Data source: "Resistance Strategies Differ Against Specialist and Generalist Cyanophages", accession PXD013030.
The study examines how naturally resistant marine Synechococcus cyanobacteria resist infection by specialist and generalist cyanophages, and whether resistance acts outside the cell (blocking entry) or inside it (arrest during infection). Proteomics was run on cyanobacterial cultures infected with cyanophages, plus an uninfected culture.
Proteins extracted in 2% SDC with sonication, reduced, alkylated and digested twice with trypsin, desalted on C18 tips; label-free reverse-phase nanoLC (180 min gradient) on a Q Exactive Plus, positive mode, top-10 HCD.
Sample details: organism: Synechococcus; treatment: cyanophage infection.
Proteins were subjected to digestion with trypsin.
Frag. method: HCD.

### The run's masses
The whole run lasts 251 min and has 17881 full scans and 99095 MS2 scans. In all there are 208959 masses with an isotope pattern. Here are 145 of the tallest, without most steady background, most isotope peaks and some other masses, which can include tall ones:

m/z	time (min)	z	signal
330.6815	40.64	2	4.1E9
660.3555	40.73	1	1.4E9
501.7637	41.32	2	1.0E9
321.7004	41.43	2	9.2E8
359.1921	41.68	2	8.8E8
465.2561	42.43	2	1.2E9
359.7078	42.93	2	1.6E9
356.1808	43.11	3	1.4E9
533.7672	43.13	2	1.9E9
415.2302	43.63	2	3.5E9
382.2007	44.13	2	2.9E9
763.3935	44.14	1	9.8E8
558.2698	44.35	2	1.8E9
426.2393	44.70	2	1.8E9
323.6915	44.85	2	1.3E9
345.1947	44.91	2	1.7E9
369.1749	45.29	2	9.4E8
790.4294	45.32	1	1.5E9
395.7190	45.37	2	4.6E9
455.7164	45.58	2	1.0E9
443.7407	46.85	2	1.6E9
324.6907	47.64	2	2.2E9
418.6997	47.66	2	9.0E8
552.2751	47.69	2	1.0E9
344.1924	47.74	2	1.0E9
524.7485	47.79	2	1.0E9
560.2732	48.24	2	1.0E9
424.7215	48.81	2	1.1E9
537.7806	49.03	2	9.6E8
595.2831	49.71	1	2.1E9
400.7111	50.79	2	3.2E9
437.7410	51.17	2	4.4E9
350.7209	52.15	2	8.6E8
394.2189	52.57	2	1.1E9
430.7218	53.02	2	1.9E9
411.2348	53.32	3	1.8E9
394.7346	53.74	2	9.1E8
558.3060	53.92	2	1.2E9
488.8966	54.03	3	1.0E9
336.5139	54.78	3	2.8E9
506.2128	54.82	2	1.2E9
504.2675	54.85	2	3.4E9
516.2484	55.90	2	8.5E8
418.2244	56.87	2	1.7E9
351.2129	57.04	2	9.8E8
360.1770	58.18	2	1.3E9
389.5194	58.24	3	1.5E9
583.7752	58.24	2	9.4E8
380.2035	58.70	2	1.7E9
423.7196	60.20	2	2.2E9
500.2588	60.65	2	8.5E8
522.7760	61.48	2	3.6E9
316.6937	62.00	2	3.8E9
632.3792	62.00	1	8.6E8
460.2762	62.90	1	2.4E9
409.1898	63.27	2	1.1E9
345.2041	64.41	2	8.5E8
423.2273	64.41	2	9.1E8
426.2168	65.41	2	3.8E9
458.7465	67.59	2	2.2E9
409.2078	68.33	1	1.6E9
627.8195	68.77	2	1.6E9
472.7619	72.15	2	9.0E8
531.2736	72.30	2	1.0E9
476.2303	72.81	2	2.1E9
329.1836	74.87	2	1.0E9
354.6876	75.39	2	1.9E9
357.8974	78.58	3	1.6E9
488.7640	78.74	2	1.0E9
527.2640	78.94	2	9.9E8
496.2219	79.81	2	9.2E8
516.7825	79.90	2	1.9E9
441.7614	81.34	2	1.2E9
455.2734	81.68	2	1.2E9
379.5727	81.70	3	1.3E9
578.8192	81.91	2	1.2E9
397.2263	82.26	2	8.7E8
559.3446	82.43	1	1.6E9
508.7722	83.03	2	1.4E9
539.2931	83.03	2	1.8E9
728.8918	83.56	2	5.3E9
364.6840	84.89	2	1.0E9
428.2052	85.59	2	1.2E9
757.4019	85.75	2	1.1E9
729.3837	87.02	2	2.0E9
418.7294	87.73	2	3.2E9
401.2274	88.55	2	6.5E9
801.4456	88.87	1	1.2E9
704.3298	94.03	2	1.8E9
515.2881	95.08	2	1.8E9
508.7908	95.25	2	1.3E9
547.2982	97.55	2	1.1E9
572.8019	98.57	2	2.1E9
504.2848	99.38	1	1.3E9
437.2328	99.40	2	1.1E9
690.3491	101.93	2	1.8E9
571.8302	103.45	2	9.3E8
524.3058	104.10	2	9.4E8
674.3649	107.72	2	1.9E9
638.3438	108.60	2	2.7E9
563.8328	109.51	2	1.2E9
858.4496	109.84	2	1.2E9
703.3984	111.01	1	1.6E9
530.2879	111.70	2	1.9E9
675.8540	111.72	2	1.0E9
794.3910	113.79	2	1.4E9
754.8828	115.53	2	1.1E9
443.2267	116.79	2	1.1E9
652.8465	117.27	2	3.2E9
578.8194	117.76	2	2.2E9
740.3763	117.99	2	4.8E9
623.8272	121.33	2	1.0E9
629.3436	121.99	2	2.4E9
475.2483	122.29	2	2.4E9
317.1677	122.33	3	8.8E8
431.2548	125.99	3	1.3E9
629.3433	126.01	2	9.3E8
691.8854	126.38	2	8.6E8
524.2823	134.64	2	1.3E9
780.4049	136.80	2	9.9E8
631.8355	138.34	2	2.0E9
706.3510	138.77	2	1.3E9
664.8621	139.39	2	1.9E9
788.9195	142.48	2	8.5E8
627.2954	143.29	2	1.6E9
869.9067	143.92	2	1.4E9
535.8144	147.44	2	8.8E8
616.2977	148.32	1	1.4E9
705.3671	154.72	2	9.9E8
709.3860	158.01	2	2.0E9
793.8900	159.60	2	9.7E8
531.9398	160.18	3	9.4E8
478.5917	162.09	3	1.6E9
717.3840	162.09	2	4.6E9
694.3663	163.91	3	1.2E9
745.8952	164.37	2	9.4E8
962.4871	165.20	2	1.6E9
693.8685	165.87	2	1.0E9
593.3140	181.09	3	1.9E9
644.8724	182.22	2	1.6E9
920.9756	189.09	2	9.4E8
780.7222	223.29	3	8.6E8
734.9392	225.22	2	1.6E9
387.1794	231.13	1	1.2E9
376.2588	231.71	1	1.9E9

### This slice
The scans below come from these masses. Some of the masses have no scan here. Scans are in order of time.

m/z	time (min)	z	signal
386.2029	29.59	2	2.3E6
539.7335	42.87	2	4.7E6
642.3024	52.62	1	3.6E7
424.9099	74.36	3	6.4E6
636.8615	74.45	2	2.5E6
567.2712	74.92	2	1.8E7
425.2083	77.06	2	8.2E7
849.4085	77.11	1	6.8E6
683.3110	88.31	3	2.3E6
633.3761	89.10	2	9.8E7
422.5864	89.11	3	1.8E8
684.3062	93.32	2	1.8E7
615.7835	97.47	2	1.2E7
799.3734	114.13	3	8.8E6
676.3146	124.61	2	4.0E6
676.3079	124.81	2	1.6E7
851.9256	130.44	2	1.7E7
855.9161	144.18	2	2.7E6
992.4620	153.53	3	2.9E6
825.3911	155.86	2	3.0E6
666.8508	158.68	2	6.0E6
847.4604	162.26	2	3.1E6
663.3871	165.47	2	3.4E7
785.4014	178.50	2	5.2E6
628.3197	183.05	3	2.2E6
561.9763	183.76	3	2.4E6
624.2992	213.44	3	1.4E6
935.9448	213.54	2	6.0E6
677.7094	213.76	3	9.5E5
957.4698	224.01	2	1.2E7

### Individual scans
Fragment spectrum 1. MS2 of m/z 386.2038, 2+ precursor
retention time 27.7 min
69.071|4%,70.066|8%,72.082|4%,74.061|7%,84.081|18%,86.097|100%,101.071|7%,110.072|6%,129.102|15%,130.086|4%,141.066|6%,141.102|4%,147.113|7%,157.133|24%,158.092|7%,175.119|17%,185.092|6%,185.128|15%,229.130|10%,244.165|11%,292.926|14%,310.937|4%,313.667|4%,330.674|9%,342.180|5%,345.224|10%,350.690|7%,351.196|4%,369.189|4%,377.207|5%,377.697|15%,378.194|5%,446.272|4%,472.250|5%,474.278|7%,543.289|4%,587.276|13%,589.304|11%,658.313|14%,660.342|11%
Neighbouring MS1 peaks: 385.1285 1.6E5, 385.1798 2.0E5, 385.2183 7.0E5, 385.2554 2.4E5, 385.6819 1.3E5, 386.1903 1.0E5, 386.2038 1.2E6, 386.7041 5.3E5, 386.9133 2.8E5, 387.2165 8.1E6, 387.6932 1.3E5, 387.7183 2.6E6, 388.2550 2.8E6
Peak annotations:
147.113 y1 +K
472.250 y4 +TSH
587.276 y5 +D
658.313 y6 +A
185.128 b2 +IA
129.102 y1-H2O
130.086 y1-NH3
157.133 a2
74.061 imm T
84.081 imm K-NH3
86.097 imm L/I
110.072 imm H
Candidate peptides:
1. IADTSHK, probability 95%

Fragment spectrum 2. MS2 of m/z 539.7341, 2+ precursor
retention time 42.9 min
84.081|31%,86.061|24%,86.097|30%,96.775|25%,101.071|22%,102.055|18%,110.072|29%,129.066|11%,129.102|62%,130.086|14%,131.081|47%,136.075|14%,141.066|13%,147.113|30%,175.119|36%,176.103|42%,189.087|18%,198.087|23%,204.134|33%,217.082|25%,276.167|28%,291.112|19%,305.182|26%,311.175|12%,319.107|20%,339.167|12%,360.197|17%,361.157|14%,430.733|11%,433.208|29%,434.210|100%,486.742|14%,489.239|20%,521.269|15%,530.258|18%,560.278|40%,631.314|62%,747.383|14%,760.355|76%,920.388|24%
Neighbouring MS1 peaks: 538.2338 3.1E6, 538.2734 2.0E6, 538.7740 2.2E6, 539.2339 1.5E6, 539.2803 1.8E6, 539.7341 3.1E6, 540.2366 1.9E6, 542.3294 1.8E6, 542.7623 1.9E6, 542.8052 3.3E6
Peak annotations:
175.119 y1 +R
360.197 y3 +AN
489.239 y4 +E
560.278 y5 +A
631.314 y6 +A
760.355 y7 +E
920.388 y8 +C[Carbamidomethyl]
319.107 b2 +[Carbamidomethyl]-TC[Carbamidomethyl]
131.081 a1
291.112 a2
102.055 imm E
Candidate peptides:
1. [Carbamidomethyl]-TC[Carbamidomethyl]EAAEANR, probability 85%

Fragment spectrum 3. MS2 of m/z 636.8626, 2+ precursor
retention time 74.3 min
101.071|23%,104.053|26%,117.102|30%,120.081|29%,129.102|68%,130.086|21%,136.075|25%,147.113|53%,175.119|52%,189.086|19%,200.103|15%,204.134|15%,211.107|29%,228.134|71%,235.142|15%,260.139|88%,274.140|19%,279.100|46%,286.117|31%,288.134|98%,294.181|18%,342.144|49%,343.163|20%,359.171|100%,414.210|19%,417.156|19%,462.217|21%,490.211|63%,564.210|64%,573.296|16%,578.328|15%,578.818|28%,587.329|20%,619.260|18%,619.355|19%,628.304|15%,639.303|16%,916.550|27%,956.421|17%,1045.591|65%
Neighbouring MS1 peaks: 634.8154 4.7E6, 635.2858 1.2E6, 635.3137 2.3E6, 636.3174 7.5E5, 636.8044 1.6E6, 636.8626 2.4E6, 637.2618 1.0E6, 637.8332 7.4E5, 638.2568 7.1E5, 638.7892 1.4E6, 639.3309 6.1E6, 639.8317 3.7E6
Peak annotations:
147.113 y1 +K
916.550 y8
1045.591 y9 +E
587.329 y10++ +Q
228.134 b2 +VQ
129.102 y1-H2O
130.086 y1-NH3
578.328 y10-H2O++
578.818 y10-NH3++
211.107 b2-NH3
101.071 imm Q
Candidate peptides:
1. VQEGQTLKLEK, probability 90%

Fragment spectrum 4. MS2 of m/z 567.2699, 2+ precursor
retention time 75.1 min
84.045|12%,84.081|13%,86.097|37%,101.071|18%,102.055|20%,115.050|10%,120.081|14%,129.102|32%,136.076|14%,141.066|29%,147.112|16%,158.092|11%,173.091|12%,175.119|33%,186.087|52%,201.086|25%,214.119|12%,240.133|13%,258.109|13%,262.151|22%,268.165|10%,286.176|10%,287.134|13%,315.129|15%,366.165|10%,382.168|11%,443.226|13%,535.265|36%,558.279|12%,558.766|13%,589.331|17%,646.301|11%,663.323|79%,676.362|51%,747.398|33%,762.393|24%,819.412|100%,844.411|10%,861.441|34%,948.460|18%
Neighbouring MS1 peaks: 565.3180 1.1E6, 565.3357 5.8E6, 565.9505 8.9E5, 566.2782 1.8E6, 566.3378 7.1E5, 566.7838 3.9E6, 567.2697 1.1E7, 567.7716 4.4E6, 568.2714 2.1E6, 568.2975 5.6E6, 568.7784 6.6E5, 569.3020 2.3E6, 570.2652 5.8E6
Peak annotations:
175.119 y1 +R
262.151 y2 +S
535.265 y4 +C[Carbamidomethyl]L
663.323 y5 +Q
762.393 y6 +V
819.412 y7 +G
948.460 y8 +E
115.050 b2 +GG
186.087 b3 +A
315.129 b4 +E
646.301 y5-NH3
158.092 a3
287.134 a4
173.091 internal AE-CO
201.086 internal AE
258.109 internal GAE
84.045 imm E-H2O
86.097 imm L/I
101.071 imm Q
102.055 imm E
Candidate peptides:
1. GGAEGVQC[Carbamidomethyl]LSR, probability 99%

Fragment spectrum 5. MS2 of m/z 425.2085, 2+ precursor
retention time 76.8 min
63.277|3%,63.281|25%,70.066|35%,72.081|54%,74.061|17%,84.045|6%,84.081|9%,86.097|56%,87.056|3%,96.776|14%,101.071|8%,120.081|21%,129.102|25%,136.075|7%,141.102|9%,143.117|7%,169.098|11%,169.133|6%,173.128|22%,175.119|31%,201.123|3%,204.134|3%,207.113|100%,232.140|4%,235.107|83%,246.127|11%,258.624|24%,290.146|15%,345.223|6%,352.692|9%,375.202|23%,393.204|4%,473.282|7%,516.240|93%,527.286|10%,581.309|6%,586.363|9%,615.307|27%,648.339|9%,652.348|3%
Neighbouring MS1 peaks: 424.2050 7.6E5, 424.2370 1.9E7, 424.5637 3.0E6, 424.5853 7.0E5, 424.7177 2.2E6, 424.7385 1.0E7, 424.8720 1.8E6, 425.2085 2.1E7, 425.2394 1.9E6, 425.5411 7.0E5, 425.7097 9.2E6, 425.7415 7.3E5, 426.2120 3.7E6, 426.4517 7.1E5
Peak annotations:
175.119 y1 +R
290.146 y2 +D
516.240 y4 +PE
258.624 y4++
615.307 y5 +V
235.107 b2 +SF
207.113 a2
70.066 imm P
72.081 imm V
84.045 imm E-H2O
120.081 imm F
Candidate peptides:
1. SFVPEDR, probability 85%

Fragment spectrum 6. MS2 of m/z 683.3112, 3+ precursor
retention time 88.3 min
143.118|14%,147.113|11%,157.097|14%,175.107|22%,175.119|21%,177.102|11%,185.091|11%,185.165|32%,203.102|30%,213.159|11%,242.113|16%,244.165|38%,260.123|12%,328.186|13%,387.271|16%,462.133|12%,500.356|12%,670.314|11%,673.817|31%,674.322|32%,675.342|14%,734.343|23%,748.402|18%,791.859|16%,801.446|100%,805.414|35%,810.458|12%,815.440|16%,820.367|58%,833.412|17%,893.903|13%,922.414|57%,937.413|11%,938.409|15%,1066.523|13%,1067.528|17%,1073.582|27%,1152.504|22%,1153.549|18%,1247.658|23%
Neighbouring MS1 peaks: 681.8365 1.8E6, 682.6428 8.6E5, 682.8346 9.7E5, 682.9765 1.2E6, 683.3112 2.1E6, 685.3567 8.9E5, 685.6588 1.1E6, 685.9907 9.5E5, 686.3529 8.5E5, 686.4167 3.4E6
Peak annotations:
147.113 y1 +K
748.402 y9
805.414 y10 +G
1066.523 y13 +GGF
1153.549 y14 +S
670.314 y16++ +AD
791.859 y19++ +GGE
820.367 y20++ +G
893.903 y21++ +F
922.414 y22++ +G
203.102 b2 +TT
260.123 b3 +G
185.091 b2-H2O
242.113 b3-H2O
175.107 a2
1067.528 y13 iso1
Candidate peptides:
1. TTGFGGGEADSGGFGGGAGSSGKK as its M+2 isotope, probability 90%

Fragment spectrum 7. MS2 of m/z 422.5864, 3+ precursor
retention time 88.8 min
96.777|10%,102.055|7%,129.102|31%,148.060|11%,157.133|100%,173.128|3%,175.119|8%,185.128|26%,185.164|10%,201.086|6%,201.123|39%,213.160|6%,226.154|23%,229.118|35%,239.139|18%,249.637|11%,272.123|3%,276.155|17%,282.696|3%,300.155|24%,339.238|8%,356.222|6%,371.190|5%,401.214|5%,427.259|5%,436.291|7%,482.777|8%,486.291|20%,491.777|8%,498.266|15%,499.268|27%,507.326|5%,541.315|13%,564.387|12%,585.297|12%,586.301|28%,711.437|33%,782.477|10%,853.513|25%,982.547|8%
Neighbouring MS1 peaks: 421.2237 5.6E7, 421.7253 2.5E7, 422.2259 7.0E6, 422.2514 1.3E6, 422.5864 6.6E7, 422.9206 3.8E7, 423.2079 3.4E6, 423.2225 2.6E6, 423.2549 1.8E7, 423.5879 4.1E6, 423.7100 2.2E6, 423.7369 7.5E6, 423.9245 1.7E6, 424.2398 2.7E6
Peak annotations:
148.060 y1 +E
276.155 y2 +K
486.291 y4 +PI
711.437 y6 +PK
356.222 y6++
782.477 y7 +A
853.513 y8 +A
427.259 y8++
982.547 y9 +E
491.777 y9++
541.315 y10++ +V
185.128 b2 +AL
482.777 y9-H2O++
157.133 a2
185.164 internal LV-CO
201.086 internal EA
201.123 internal VE-CO
213.160 internal LV
226.154 internal PK
229.118 internal VE
272.123 internal EAA
300.155 internal VEA
339.238 internal KPI
371.190 internal VEAA
436.291 internal PKPI
564.387 internal PKPIK
102.055 imm E
Candidate peptides:
1. ALVEAAPKPIKE, probability 99%

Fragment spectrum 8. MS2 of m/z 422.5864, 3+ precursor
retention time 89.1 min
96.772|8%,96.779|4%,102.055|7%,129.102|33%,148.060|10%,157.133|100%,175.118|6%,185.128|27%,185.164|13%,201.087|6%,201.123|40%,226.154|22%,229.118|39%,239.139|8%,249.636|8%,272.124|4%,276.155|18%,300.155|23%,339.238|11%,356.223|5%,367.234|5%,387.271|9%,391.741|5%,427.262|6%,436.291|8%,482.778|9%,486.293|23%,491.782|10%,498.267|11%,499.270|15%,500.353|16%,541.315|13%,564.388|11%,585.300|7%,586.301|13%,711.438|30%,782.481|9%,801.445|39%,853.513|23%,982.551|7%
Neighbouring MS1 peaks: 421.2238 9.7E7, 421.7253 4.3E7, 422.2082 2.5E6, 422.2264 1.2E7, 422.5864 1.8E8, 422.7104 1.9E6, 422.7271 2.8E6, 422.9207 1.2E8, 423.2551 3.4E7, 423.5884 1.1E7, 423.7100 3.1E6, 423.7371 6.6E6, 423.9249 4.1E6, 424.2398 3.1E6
The same precursor as scan 7 and at about the same time. The peaks in common include that scan's y6, y6++, y7, y8, y8++, y9, y9++ and y10++.
Peak annotations:
148.060 y1 +E
276.155 y2 +K
486.293 y4 +PI
711.438 y6 +PK
356.223 y6++
782.481 y7 +A
391.741 y7++
853.513 y8 +A
427.262 y8++
982.551 y9 +E
491.782 y9++
541.315 y10++ +V
185.128 b2 +AL
482.778 y9-H2O++
157.133 a2
201.087 internal EA
201.123 internal VE-CO
226.154 internal PK
229.118 internal VE
272.124 internal EAA
300.155 internal VEA
339.238 internal KPI
436.291 internal PKPI
564.388 internal PKPIK
102.055 imm E
Candidate peptides:
1. ALVEAAPKPIKE, probability 99%

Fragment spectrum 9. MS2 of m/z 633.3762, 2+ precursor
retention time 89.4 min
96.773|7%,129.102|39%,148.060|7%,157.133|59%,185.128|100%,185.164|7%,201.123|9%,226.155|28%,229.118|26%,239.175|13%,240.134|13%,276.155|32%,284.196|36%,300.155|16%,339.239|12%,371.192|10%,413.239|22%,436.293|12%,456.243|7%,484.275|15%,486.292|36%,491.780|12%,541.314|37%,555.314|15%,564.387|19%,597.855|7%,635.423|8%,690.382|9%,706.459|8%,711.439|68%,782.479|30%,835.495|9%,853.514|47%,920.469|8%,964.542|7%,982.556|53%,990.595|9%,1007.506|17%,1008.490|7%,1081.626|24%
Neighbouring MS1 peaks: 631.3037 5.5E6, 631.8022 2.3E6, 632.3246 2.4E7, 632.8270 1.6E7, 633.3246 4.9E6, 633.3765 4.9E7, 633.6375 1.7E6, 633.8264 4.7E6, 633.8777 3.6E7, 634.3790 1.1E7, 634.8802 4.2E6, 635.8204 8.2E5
Same neutral mass as scan 7, at another charge. Shared peaks include that scan's y2, y4, y6, y7, y8, y9, y9++ and y10++.
Peak annotations:
148.060 y1 +E
276.155 y2 +K
486.292 y4 +PI
711.439 y6 +PK
782.479 y7 +A
853.514 y8 +A
982.556 y9 +E
491.780 y9++
1081.626 y10 +V
541.314 y10++
597.855 y11++ +L
185.128 b2 +AL
284.196 b3 +V
413.239 b4 +E
484.275 b5 +A
555.314 b6 +A
990.595 b10
835.495 y8-H2O
964.542 y9-H2O
157.133 a2
201.123 internal VE-CO
226.155 internal PK
229.118 internal VE
240.134 internal AAP
300.155 internal VEA
339.239 internal KPI
371.192 internal VEAA
436.293 internal PKPI
564.387 internal PKPIK
Candidate peptides:
1. ALVEAAPKPIKE, probability 99%

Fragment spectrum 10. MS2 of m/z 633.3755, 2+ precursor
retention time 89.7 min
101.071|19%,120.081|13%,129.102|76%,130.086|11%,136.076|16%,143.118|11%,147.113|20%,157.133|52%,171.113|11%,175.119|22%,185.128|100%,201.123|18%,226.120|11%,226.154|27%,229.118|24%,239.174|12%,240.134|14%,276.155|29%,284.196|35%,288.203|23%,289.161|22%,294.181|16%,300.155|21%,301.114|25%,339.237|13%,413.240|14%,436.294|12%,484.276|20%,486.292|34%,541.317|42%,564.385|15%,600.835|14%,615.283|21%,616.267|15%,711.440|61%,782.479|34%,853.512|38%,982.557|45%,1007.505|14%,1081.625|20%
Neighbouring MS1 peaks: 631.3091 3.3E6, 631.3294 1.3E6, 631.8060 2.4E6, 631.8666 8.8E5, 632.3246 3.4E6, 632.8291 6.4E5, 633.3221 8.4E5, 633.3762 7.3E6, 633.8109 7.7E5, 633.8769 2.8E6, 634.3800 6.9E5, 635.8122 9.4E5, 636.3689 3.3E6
The same neutral mass as scan 7, in a different charge state. Shared peaks include scan 7's b2, y2, y4, y6, y7, y8, y9 and y10++.
Peak annotations:
276.155 y2 +KE
486.292 y4 +PI
711.440 y6 +PK
782.479 y7 +A
853.512 y8 +A
982.557 y9 +E
1081.625 y10 +V
541.317 y10++
185.128 b2 +AL
284.196 b3 +V
413.240 b4 +E
484.276 b5 +A
157.133 a2
201.123 internal VE-CO
226.154 internal PK
229.118 internal VE
240.134 internal AAP
300.155 internal VEA
339.237 internal KPI
436.294 internal PKPI
564.385 internal PKPIK
Candidate peptides:
1. ALVEAAPKPIKE, probability 99%

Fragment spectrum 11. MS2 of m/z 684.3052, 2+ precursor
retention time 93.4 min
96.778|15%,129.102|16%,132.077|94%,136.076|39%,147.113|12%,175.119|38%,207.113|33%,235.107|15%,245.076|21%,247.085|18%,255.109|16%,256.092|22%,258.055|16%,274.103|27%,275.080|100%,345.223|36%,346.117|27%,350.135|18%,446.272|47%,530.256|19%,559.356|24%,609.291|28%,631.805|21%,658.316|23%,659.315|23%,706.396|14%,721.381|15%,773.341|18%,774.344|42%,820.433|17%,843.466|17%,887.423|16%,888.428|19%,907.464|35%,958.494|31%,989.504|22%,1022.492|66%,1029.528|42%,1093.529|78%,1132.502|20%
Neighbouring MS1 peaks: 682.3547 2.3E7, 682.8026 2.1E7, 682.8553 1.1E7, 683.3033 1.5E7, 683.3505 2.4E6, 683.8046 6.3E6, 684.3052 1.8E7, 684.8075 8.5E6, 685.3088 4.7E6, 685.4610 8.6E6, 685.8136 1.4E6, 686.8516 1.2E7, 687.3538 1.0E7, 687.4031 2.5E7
Peak annotations:
175.119 y1 +R
345.223 y3 +GL
446.272 y4 +T
559.356 y5 +L
706.396 y6 +M[Oxidation]
820.433 y7 +N
907.464 y8 +S
1022.492 y9 +D
1093.529 y10 +A
275.080 b2 +NC[Carbamidomethyl]
346.117 b3 +A
843.466 y8-CH4SO
958.494 y9-CH4SO
1029.528 y10-CH4SO
258.055 b2-NH3
247.085 a2
256.092 internal ADS-H2O
274.103 internal ADS
Candidate peptides:
1. NC[Carbamidomethyl]ADSNM[Oxidation]LTGLR, probability 99%

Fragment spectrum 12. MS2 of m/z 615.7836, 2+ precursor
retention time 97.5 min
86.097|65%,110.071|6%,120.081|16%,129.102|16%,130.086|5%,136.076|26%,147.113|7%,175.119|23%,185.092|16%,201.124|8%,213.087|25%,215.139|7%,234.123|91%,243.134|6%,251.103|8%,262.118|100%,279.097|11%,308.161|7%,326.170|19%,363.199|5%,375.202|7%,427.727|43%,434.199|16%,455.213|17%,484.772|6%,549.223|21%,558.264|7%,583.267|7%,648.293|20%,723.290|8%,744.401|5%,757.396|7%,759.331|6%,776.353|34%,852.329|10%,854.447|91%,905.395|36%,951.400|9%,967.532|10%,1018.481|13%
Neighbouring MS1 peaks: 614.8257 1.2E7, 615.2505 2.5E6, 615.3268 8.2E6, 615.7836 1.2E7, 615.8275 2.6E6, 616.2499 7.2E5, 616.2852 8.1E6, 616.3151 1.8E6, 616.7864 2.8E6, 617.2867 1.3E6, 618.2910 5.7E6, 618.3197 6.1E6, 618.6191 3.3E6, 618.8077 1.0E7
Peak annotations:
175.119 y1 +R
434.199 y4 +SGD
549.223 y5 +D
648.293 y6 +V
776.353 y7 +Q
905.395 y8 +E
1018.481 y9 +L
558.264 y10++ +P
213.087 b2 +DP
326.170 b3 +L
455.213 b4 +E
583.267 b5 +Q
759.331 y7-NH3
308.161 b3-H2O
185.092 a2
86.097 imm L/I
Candidate peptides:
1. DPLEQVDSGDR, probability 99%

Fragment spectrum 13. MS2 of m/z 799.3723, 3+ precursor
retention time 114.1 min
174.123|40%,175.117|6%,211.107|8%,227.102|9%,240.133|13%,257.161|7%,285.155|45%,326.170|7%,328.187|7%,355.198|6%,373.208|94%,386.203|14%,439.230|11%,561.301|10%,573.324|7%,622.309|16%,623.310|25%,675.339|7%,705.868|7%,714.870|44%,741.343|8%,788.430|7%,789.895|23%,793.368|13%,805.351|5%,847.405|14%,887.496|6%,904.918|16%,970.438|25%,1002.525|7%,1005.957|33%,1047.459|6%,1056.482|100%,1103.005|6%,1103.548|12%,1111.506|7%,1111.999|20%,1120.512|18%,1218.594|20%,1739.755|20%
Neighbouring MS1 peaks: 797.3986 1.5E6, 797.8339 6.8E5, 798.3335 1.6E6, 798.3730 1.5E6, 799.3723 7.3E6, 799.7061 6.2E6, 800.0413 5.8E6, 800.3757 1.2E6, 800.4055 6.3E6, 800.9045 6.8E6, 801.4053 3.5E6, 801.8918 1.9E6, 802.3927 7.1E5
Peak annotations:
373.208 y3 +PEK
573.324 y5 +SI
675.339 y11++
789.895 y14++ +GAT
847.405 y15++ +D
904.918 y16++ +D
970.438 y17++ +M
1005.957 y18++ +A
1056.482 y19++ +T
1120.512 y20++ +Q
285.155 b2 +[Carbamidomethyl]-VQ
386.203 b3 +T
355.198 y3-H2O
1111.506 y20-H2O++
1111.999 y20-NH3++
439.230 b4-H2O
257.161 a2
793.368 precursor-H2O+++
227.102 internal PE
Candidate peptides:
1. [Carbamidomethyl]-VQTAMDDGATRQEAYESIPEK, probability 80%

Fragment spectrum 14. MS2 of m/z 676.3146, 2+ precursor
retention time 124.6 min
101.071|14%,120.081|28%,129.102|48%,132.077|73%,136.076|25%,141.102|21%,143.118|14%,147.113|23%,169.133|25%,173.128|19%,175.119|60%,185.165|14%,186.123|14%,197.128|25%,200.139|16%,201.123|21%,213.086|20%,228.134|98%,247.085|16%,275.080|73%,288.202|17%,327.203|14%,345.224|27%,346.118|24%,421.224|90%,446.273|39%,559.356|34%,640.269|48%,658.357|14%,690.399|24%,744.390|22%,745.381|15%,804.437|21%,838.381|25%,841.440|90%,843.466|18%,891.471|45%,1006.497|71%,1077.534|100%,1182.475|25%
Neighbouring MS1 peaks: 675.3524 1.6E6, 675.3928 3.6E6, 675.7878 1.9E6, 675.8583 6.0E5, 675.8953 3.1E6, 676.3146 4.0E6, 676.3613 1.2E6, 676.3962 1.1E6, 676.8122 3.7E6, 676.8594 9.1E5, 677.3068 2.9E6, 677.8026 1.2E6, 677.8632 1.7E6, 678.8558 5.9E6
Relative to scan 11, this peptide measures about 15.98 Da lighter. Shared peaks include that scan's b2, b3, y1, y3, y4 and y5. Shifted by that mass: scan 11's y6 to 690.399, y7 to 804.437, y8 to 891.471, y9 to 1006.497, y10 to 1077.534.
Peak annotations:
175.119 y1 +R
288.202 y2 +L
345.224 y3 +G
446.273 y4 +T
559.356 y5 +L
690.399 y6 +M
804.437 y7 +N
891.471 y8 +S
1006.497 y9 +D
1077.534 y10 +A
275.080 b2 +NC[Carbamidomethyl]
346.118 b3 +A
247.085 a2
Candidate peptides:
1. NC[Carbamidomethyl]ADSNMLTGLR, probability 90%

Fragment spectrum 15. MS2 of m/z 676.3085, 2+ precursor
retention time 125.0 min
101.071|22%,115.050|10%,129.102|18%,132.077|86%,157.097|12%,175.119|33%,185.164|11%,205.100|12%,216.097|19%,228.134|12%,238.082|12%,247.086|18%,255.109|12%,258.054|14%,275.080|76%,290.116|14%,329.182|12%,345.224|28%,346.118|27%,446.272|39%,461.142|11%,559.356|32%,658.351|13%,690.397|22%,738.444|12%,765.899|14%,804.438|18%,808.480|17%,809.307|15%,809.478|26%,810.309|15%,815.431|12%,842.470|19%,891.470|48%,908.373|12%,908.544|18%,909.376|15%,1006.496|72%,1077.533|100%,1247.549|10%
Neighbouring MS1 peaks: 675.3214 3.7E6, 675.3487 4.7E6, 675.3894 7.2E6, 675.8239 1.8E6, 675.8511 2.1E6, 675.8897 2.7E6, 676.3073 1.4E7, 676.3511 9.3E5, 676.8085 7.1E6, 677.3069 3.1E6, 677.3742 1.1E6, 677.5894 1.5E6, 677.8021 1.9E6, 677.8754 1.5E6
The same precursor as scan 14 and at about the same time. Recurring here: that scan's y3, y4, y5, y6, y7, y8, y9 and y10.
Peak annotations:
175.119 y1 +R
345.224 y3 +GL
446.272 y4 +T
559.356 y5 +L
690.397 y6 +M
804.438 y7 +N
891.470 y8 +S
1006.496 y9 +D
1077.533 y10 +A
275.080 b2 +NC[Carbamidomethyl]
346.118 b3 +A
461.142 b4 +D
258.054 b2-NH3
247.086 a2
Candidate peptides:
1. NC[Carbamidomethyl]ADSNMLTGLR, probability 99%

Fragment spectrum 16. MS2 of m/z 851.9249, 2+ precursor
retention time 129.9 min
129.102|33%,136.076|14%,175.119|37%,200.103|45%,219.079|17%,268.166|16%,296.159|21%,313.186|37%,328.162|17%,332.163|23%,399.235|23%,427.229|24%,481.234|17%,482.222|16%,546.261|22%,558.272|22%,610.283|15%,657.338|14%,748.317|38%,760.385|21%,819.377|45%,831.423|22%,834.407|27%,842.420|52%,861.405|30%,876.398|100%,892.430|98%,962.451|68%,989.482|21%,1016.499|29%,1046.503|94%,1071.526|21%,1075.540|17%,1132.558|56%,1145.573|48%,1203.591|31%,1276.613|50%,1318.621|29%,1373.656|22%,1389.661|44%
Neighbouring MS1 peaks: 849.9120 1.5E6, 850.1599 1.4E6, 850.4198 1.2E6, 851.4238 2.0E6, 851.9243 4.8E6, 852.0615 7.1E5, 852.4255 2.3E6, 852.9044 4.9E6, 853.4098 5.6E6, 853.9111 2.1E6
Peak annotations:
175.119 y1 +R
819.377 y8
876.398 y9 +G
989.482 y10 +I
1046.503 y11 +G
1145.573 y12 +V
1276.613 y13 +M
200.103 b3 +AGA
328.162 b5 +AG
427.229 b6 +V
558.272 b7 +M
657.338 b8 +V
399.235 a6
268.166 internal IGP
Candidate peptides:
1. AGAAGVMVGIGPGAAC[Carbamidomethyl]TSR, probability 99%
Likely co-fragmented peptide: QAIADAGLTISDANADR, charge 2, m/z 851.42; its peaks: b3 313.186, y5 546.261, y7 748.317, y8 861.405, y9 962.451, y10 1075.540, y11 1132.558, y12 1203.591, y13 1318.621, y14 1389.661

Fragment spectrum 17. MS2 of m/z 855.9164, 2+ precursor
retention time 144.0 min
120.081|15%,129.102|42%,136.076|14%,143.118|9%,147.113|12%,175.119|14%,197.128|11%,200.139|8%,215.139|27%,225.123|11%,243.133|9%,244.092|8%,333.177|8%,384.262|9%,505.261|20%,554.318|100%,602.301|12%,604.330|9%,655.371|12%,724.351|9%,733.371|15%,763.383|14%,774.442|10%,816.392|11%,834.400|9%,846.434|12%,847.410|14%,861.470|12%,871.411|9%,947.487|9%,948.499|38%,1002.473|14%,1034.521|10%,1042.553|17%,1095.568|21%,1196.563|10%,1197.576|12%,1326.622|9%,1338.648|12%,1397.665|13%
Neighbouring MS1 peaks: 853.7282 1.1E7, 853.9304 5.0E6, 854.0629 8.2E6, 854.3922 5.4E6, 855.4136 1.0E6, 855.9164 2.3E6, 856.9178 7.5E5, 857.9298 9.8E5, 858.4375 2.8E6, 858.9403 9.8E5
Peak annotations:
147.113 y1 +K
333.177 y3 +GE
505.261 y5 +TA
604.330 y6 +V
774.442 y8 +GL
861.470 y9 +S
948.499 y10 +S
1095.568 y11 +F
1338.648 y13 +N[Deamidated]Q
243.133 b2 +EI
129.102 y1-H2O
225.123 b2-H2O
215.139 a2
120.081 imm F
Candidate peptides:
1. EIEN[Deamidated]QFSSGLVTAGEK as its M+1 isotope, probability 75%
2. EIENQ[Deamidated]FSSGLVTAGEK as its M+1 isotope, probability 10%

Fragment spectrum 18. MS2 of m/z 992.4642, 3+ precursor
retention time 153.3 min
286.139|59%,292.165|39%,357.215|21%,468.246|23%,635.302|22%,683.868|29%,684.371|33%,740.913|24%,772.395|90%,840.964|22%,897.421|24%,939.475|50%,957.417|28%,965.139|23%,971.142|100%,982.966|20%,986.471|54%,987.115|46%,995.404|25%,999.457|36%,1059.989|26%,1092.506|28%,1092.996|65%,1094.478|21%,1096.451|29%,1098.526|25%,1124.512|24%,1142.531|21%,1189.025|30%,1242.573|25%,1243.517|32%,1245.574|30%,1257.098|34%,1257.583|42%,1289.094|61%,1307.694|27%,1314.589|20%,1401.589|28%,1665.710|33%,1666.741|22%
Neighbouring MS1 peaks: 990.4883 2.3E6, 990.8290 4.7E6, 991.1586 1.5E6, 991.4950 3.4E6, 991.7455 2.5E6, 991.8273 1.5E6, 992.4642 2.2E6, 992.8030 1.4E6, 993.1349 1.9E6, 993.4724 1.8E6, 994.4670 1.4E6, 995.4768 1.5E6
Peak annotations:
999.457 y8
1098.526 y9 +V
1059.989 y18++
1124.512 y19++ +E
1189.025 y20++ +E
1245.574 y21++ +L
1289.094 y22++ +S
897.421 y23+++ +I
286.139 b3 +EGV
1092.506 y19-CH4SO++
1257.098 y22-CH4SO++
468.246 b5-H2O
971.142 precursor-CH4SO+++
986.471 precursor-H2O+++
357.215 internal GVIS
Candidate peptides:
1. EGVISLEEGKSM[Oxidation]ETELEVTEGM[Oxidation]RFDK, probability 90%

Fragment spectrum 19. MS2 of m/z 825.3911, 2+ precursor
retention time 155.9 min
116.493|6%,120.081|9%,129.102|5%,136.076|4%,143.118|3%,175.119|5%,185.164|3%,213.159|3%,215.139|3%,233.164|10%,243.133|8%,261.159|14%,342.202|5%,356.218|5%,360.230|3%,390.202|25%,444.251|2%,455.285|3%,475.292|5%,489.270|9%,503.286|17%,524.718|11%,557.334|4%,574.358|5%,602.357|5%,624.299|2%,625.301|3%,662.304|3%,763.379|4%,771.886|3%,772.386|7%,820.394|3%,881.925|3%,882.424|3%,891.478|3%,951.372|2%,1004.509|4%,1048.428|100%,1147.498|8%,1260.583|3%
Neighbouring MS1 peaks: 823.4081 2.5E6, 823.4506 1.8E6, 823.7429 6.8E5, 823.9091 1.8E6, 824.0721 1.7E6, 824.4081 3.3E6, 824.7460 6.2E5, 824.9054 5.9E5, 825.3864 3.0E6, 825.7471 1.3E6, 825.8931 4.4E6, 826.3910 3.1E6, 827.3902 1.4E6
Peak annotations:
175.119 y1 +R
662.304 y6
951.372 y8 +C[Carbamidomethyl]E
1048.428 y9 +P
524.718 y9++
1147.498 y10 +V
1260.583 y11 +L
261.159 b2 +FL
390.202 b3 +E
503.286 b4 +L
602.357 b5 +V
233.164 a2
475.292 a4
574.358 a5
185.164 internal LV-CO
213.159 internal LV
215.139 internal LE-CO
243.133 internal LE
342.202 internal ELV
356.218 internal LEL
455.285 internal LELV
120.081 imm F
Candidate peptides:
1. FLELVPC[Carbamidomethyl]EAC[Carbamidomethyl]AGQR, probability 99%

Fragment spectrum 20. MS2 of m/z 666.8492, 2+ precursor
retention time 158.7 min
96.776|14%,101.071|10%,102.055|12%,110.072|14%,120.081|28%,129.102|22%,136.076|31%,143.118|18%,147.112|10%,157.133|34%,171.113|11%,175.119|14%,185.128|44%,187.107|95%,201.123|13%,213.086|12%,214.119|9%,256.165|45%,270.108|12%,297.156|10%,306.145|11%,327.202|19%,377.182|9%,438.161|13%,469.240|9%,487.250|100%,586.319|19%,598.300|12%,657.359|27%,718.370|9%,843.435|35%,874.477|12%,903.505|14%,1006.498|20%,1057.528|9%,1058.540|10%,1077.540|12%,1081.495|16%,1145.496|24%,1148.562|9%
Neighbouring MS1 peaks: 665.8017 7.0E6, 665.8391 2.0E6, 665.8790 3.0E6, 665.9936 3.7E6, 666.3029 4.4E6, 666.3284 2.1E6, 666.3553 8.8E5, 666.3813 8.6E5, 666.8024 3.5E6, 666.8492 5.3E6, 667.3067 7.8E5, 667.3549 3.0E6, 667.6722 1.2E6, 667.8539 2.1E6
Peak annotations:
147.112 y1 +K
487.250 y5
586.319 y6 +V
657.359 y7 +A
843.435 y8 +W
1006.498 y9 +Y
1077.540 y10 +A
1148.562 y11 +A
185.128 b2 +AL
256.165 b3 +A
327.202 b4 +A
129.102 y1-H2O
469.240 y5-H2O
157.133 a2
143.118 internal AV-CO
171.113 internal AV
306.145 internal AAY
136.076 imm Y
Candidate peptides:
1. ALAAYWAVPGADK, probability 99%

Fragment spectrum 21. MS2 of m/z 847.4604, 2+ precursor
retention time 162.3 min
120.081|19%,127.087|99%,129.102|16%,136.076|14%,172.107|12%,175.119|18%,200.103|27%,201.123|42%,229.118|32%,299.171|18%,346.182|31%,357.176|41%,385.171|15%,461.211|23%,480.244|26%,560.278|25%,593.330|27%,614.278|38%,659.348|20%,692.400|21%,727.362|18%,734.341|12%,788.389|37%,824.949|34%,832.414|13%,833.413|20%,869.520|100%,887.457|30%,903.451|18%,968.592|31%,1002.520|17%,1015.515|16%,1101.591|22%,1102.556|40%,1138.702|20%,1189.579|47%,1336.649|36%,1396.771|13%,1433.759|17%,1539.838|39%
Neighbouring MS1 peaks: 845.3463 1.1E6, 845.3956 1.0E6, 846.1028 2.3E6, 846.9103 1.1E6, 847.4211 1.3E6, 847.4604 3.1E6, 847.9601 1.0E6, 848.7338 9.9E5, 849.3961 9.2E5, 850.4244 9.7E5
Peak annotations:
832.414 y8
903.451 y9 +A
1002.520 y10 +V
1101.591 y11 +V
1539.838 y15
480.244 b4
593.330 b5 +I
692.400 b6 +V
129.102 y1-H2O
127.087 a1
357.176 internal ENL
Candidate peptides:
1. [Carbamidomethyl]-PPDLIVVAASNGENLK, probability 40%

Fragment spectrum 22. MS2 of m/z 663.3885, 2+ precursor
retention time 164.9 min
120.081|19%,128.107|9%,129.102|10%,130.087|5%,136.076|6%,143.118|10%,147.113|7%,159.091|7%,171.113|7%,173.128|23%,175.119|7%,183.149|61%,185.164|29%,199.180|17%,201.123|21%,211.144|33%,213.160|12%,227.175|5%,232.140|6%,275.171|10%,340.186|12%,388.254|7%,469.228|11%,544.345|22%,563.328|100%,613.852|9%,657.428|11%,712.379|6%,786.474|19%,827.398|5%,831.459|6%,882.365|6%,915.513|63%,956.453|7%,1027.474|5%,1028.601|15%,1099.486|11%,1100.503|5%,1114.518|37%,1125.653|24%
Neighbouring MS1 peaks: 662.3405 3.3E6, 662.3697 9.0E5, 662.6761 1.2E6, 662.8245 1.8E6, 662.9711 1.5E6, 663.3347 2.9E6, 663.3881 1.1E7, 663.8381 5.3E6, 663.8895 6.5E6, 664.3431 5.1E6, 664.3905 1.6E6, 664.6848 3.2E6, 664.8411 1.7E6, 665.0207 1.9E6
Peak annotations:
147.113 y1 +K
275.171 y3 +GA
388.254 y4 +I
544.345 y6 +GV
657.428 y7 +I
786.474 y8 +E
915.513 y9 +E
1028.601 y10 +I
1125.653 y11 +P
563.328 y11++
613.852 y12++ +T
201.123 b2 +VT
129.102 y1-H2O
130.087 y1-NH3
173.128 a2
143.118 internal IG-CO
171.113 internal IG
183.149 internal PI-CO
185.164 internal VI-CO
211.144 internal PI
213.160 internal VI
340.186 internal PIE
469.228 internal PIEE
Candidate peptides:
1. VTPIEEIGVIGAK, probability 99%

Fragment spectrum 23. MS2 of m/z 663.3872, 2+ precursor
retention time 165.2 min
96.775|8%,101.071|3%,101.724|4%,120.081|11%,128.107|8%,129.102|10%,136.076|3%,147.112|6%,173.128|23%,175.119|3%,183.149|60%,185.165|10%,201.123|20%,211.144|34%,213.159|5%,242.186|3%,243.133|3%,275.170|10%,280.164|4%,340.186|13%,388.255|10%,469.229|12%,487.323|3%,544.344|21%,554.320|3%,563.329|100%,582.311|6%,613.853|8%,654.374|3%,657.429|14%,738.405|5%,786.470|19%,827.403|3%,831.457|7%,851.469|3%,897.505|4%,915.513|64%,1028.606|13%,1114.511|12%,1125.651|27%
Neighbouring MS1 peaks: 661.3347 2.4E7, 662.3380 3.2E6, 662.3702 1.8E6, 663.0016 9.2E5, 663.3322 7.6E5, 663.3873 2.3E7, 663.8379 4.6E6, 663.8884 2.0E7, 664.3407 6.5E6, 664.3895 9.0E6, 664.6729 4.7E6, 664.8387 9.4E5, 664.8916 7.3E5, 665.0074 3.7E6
Same precursor as scan 22 and at about the same time. Shared peaks include scan 22's y6, y7, y8, y9, y10, y11, y11++ and y12++.
Peak annotations:
147.112 y1 +K
275.170 y3 +GA
388.255 y4 +I
487.323 y5 +V
544.344 y6 +G
657.429 y7 +I
786.470 y8 +E
915.513 y9 +E
1028.606 y10 +I
1125.651 y11 +P
563.329 y11++
613.853 y12++ +T
201.123 b2 +VT
129.102 y1-H2O
897.505 y9-H2O
554.320 y11-H2O++
280.164 b3-H2O
173.128 a2
183.149 internal PI-CO
185.165 internal VI-CO
211.144 internal PI
213.159 internal VI
243.133 internal IE
340.186 internal PIE
469.229 internal PIEE
582.311 internal PIEEI
Candidate peptides:
1. VTPIEEIGVIGAK, probability 99%

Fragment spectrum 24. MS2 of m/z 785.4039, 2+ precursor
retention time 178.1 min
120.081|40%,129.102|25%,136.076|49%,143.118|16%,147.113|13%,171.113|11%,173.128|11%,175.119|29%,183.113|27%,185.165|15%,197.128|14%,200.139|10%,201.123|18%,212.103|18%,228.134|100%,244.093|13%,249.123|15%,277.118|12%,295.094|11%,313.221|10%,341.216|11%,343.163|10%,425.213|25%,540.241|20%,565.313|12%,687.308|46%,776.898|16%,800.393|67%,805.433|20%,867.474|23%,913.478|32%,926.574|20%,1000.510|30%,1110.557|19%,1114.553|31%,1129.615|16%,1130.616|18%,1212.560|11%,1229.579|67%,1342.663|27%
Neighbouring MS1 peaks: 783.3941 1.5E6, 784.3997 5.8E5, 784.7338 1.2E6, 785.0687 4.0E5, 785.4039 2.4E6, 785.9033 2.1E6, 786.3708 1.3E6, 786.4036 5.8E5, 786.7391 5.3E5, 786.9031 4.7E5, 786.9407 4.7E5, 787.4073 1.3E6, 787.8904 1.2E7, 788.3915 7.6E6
Peak annotations:
175.119 y1 +R
425.213 y3 +YS
540.241 y4 +D
687.308 y5 +F
800.393 y6 +I
913.478 y7 +I
1000.510 y8 +S
1114.553 y9 +N
1229.579 y10 +D
1342.663 y11 +I
228.134 b3 +GAV
341.216 b4 +I
1212.560 y10-NH3
200.139 a3
313.221 a4
143.118 internal AV-CO
171.113 internal AV
173.128 internal SI-CO
183.113 internal SI-H2O
201.123 internal SI
343.163 internal IDN
120.081 imm F
136.076 imm Y
Candidate peptides:
1. GAVIDNSIIFDYSR, probability 90%

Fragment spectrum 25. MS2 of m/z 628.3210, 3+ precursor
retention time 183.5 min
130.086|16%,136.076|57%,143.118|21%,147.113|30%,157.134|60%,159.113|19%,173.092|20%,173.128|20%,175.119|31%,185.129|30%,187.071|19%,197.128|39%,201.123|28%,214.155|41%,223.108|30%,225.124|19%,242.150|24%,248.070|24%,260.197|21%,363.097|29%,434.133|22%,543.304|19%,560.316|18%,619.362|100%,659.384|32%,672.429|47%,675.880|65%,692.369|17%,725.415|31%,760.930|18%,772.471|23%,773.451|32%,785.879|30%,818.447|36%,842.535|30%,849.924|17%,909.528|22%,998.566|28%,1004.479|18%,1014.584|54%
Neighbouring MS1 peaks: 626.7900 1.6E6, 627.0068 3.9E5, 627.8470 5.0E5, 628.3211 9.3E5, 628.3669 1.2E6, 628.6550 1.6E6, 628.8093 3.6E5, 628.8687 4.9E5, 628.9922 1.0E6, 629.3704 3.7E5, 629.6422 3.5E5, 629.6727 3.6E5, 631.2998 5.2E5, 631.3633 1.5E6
Peak annotations:
175.119 y1 +R
560.316 y5
659.384 y6 +V
772.471 y7 +I
909.528 y8 +H
675.880 y13++
725.415 y14++ +V
760.930 y15++ +A
818.447 y16++ +D
248.070 b2 +SC[Carbamidomethyl]
363.097 b3 +D
434.133 b4 +A
242.150 internal GAL
Candidate peptides:
1. SC[Carbamidomethyl]DAVGALEAHIVSLQGR, probability 99%

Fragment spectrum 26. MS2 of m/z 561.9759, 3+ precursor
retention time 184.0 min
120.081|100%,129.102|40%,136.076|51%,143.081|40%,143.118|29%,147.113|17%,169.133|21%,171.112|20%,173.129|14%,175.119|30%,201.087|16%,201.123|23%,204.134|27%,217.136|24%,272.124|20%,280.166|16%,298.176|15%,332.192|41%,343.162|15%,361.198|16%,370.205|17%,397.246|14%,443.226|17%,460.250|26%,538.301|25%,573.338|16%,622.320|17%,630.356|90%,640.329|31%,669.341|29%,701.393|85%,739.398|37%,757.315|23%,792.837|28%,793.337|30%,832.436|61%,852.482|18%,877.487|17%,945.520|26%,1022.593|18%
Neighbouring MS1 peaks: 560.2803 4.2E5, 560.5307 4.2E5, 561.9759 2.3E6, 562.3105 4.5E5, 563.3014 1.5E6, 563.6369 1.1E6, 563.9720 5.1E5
Peak annotations:
147.113 y1 +K
204.134 y2 +G
332.192 y4 +GA
460.250 y5 +Q
573.338 y6 +L
630.356 y7 +G
701.393 y8 +A
832.436 y9 +M
945.520 y10 +L
143.081 b2 +AA
272.124 b3 +E
343.162 b4 +A
640.329 b7 +PTV
739.398 b8 +V
852.482 b9 +L
129.102 y1-H2O
443.226 y5-NH3
622.320 b7-H2O
143.118 internal GL-CO
171.112 internal GL
173.129 internal TV-CO
201.087 internal AE
201.123 internal TV
280.166 internal PTV-H2O
298.176 internal PTV
370.205 internal AGLQ
397.246 internal PTVV
Candidate peptides:
1. AAEAPTVVLMAGLQGAGK, probability 99%

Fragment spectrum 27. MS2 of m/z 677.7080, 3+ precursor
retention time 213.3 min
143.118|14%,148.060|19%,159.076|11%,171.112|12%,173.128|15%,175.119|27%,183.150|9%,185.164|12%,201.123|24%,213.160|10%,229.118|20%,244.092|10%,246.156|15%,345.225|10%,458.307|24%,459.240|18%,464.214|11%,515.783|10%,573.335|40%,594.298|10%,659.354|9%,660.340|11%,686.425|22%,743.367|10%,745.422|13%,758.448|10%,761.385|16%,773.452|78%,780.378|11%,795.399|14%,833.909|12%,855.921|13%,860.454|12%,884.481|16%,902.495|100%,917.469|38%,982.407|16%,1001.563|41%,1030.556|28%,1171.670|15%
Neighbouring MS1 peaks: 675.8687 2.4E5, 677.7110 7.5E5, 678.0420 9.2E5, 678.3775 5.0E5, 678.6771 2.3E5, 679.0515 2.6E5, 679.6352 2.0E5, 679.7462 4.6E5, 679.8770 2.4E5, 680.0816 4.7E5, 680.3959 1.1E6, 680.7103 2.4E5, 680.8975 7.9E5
Peak annotations:
175.119 y1 +R
246.156 y2 +A
345.225 y3 +V
458.307 y4 +L
573.335 y5 +D
686.425 y6 +L
773.452 y7 +S
902.495 y8 +E
1001.563 y9 +V
1171.670 y11 +GL
464.214 b4
660.340 b6 +PV
761.385 b7 +T
860.454 b8 +V
917.469 b9 +G
459.240 b9++
1030.556 b10 +L
515.783 b10++
884.481 y8-H2O
743.367 b7-H2O
143.118 internal GL-CO
171.112 internal GL
173.128 internal VT-CO
185.164 internal LV-CO
201.123 internal VT
213.160 internal LV
229.118 internal VE
Candidate peptides:
1. YGKDPVTVGLVESLDLVAR, probability 99%

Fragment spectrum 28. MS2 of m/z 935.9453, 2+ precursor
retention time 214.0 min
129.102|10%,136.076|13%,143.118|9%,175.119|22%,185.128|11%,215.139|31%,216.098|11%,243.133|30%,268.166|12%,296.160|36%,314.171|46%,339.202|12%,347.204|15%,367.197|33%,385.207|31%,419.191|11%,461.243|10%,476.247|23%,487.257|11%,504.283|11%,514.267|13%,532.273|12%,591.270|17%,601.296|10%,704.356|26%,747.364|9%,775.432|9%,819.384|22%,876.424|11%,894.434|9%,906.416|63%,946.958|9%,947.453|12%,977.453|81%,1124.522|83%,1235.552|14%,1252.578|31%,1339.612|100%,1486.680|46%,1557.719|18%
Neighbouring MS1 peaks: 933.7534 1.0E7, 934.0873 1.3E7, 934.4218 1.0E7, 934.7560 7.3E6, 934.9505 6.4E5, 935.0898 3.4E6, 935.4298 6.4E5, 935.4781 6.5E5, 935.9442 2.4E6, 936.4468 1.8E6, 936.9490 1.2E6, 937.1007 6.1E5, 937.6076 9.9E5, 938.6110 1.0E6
Peak annotations:
175.119 y1 +R
347.204 y3 +AT
476.247 y4 +E
591.270 y5 +D
704.356 y6 +L
819.384 y7 +D
906.416 y8 +S
977.453 y9 +A
1124.522 y10 +F
1252.578 y11 +Q
1339.612 y12 +S
1486.680 y13 +F
1557.719 y14 +A
243.133 b2 +EL
314.171 b3 +A
385.207 b4 +A
532.273 b5 +F
747.364 b7 +SQ
894.434 b8 +F
1235.552 y11-NH3
296.160 b3-H2O
367.197 b4-H2O
514.267 b5-H2O
601.296 b6-H2O
876.424 b8-H2O
947.453 b9-H2O
215.139 a2
504.283 a5
185.128 internal LA
216.098 internal SQ
Candidate peptides:
1. ELAAFSQFASDLDEATR, probability 99%

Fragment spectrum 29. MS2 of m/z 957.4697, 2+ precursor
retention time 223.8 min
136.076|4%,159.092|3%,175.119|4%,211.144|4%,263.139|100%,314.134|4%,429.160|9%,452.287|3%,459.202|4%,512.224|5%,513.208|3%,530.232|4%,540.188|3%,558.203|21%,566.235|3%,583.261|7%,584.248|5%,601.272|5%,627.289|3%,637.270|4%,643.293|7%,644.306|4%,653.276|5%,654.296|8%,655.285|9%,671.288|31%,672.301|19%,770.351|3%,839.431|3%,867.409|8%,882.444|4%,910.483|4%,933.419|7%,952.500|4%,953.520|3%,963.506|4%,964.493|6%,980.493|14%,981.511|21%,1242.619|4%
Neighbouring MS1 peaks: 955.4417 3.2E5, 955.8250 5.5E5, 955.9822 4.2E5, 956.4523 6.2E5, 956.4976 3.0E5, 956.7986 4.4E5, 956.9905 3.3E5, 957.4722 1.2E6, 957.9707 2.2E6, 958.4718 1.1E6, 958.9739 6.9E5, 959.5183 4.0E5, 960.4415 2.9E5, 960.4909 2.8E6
Peak annotations:
263.139 y2 +PF
933.419 y8
1242.619 y11 +PLV
530.232 b5
601.272 b6 +A
672.301 b7 +A
882.444 b9 +PL
981.511 b10 +V
512.224 b5-H2O
513.208 b5-NH3
583.261 b6-H2O
584.248 b6-NH3
654.296 b7-H2O
655.285 b7-NH3
963.506 b10-H2O
964.493 b10-NH3
953.520 a10
211.144 internal PL
314.134 internal PDT
429.160 internal PDTD
558.203 internal PDTDE
671.288 internal PDTDEI
159.092 imm W
Candidate peptides:
1. AASWNAAPLVPDTDEIPF, probability 90%

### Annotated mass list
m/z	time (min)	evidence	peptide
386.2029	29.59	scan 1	IADTSHK
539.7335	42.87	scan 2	[Carbamidomethyl]-TC[Carbamidomethyl]EAAEANR
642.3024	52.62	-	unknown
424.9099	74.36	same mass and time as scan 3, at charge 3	VQEGQTLKLEK
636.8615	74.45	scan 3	VQEGQTLKLEK
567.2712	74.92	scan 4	GGAEGVQC[Carbamidomethyl]LSR
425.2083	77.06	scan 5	SFVPEDR
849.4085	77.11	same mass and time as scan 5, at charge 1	SFVPEDR
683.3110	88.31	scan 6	TTGFGGGEADSGGFGGGAGSSGKK as its M+2 isotope
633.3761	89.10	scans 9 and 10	ALVEAAPKPIKE
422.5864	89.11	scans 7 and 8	ALVEAAPKPIKE
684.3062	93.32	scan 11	NC[Carbamidomethyl]ADSNM[Oxidation]LTGLR
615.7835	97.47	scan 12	DPLEQVDSGDR
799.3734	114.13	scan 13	[Carbamidomethyl]-VQTAMDDGATRQEAYESIPEK (uncertain)
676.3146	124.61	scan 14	NC[Carbamidomethyl]ADSNMLTGLR
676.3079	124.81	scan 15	NC[Carbamidomethyl]ADSNMLTGLR
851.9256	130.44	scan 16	AGAAGVMVGIGPGAAC[Carbamidomethyl]TSR
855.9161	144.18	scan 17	EIEN[Deamidated]QFSSGLVTAGEK as its M+1 isotope (uncertain)
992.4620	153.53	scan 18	EGVISLEEGKSM[Oxidation]ETELEVTEGM[Oxidation]RFDK
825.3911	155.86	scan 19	FLELVPC[Carbamidomethyl]EAC[Carbamidomethyl]AGQR
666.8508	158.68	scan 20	ALAAYWAVPGADK
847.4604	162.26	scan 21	[Carbamidomethyl]-PPDLIVVAASNGENLK (only a guess)
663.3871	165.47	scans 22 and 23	VTPIEEIGVIGAK
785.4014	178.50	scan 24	GAVIDNSIIFDYSR
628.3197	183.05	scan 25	SC[Carbamidomethyl]DAVGALEAHIVSLQGR
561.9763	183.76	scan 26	AAEAPTVVLMAGLQGAGK
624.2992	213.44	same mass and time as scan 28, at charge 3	ELAAFSQFASDLDEATR
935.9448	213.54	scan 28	ELAAFSQFASDLDEATR
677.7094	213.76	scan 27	YGKDPVTVGLVESLDLVAR
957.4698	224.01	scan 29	AASWNAAPLVPDTDEIPF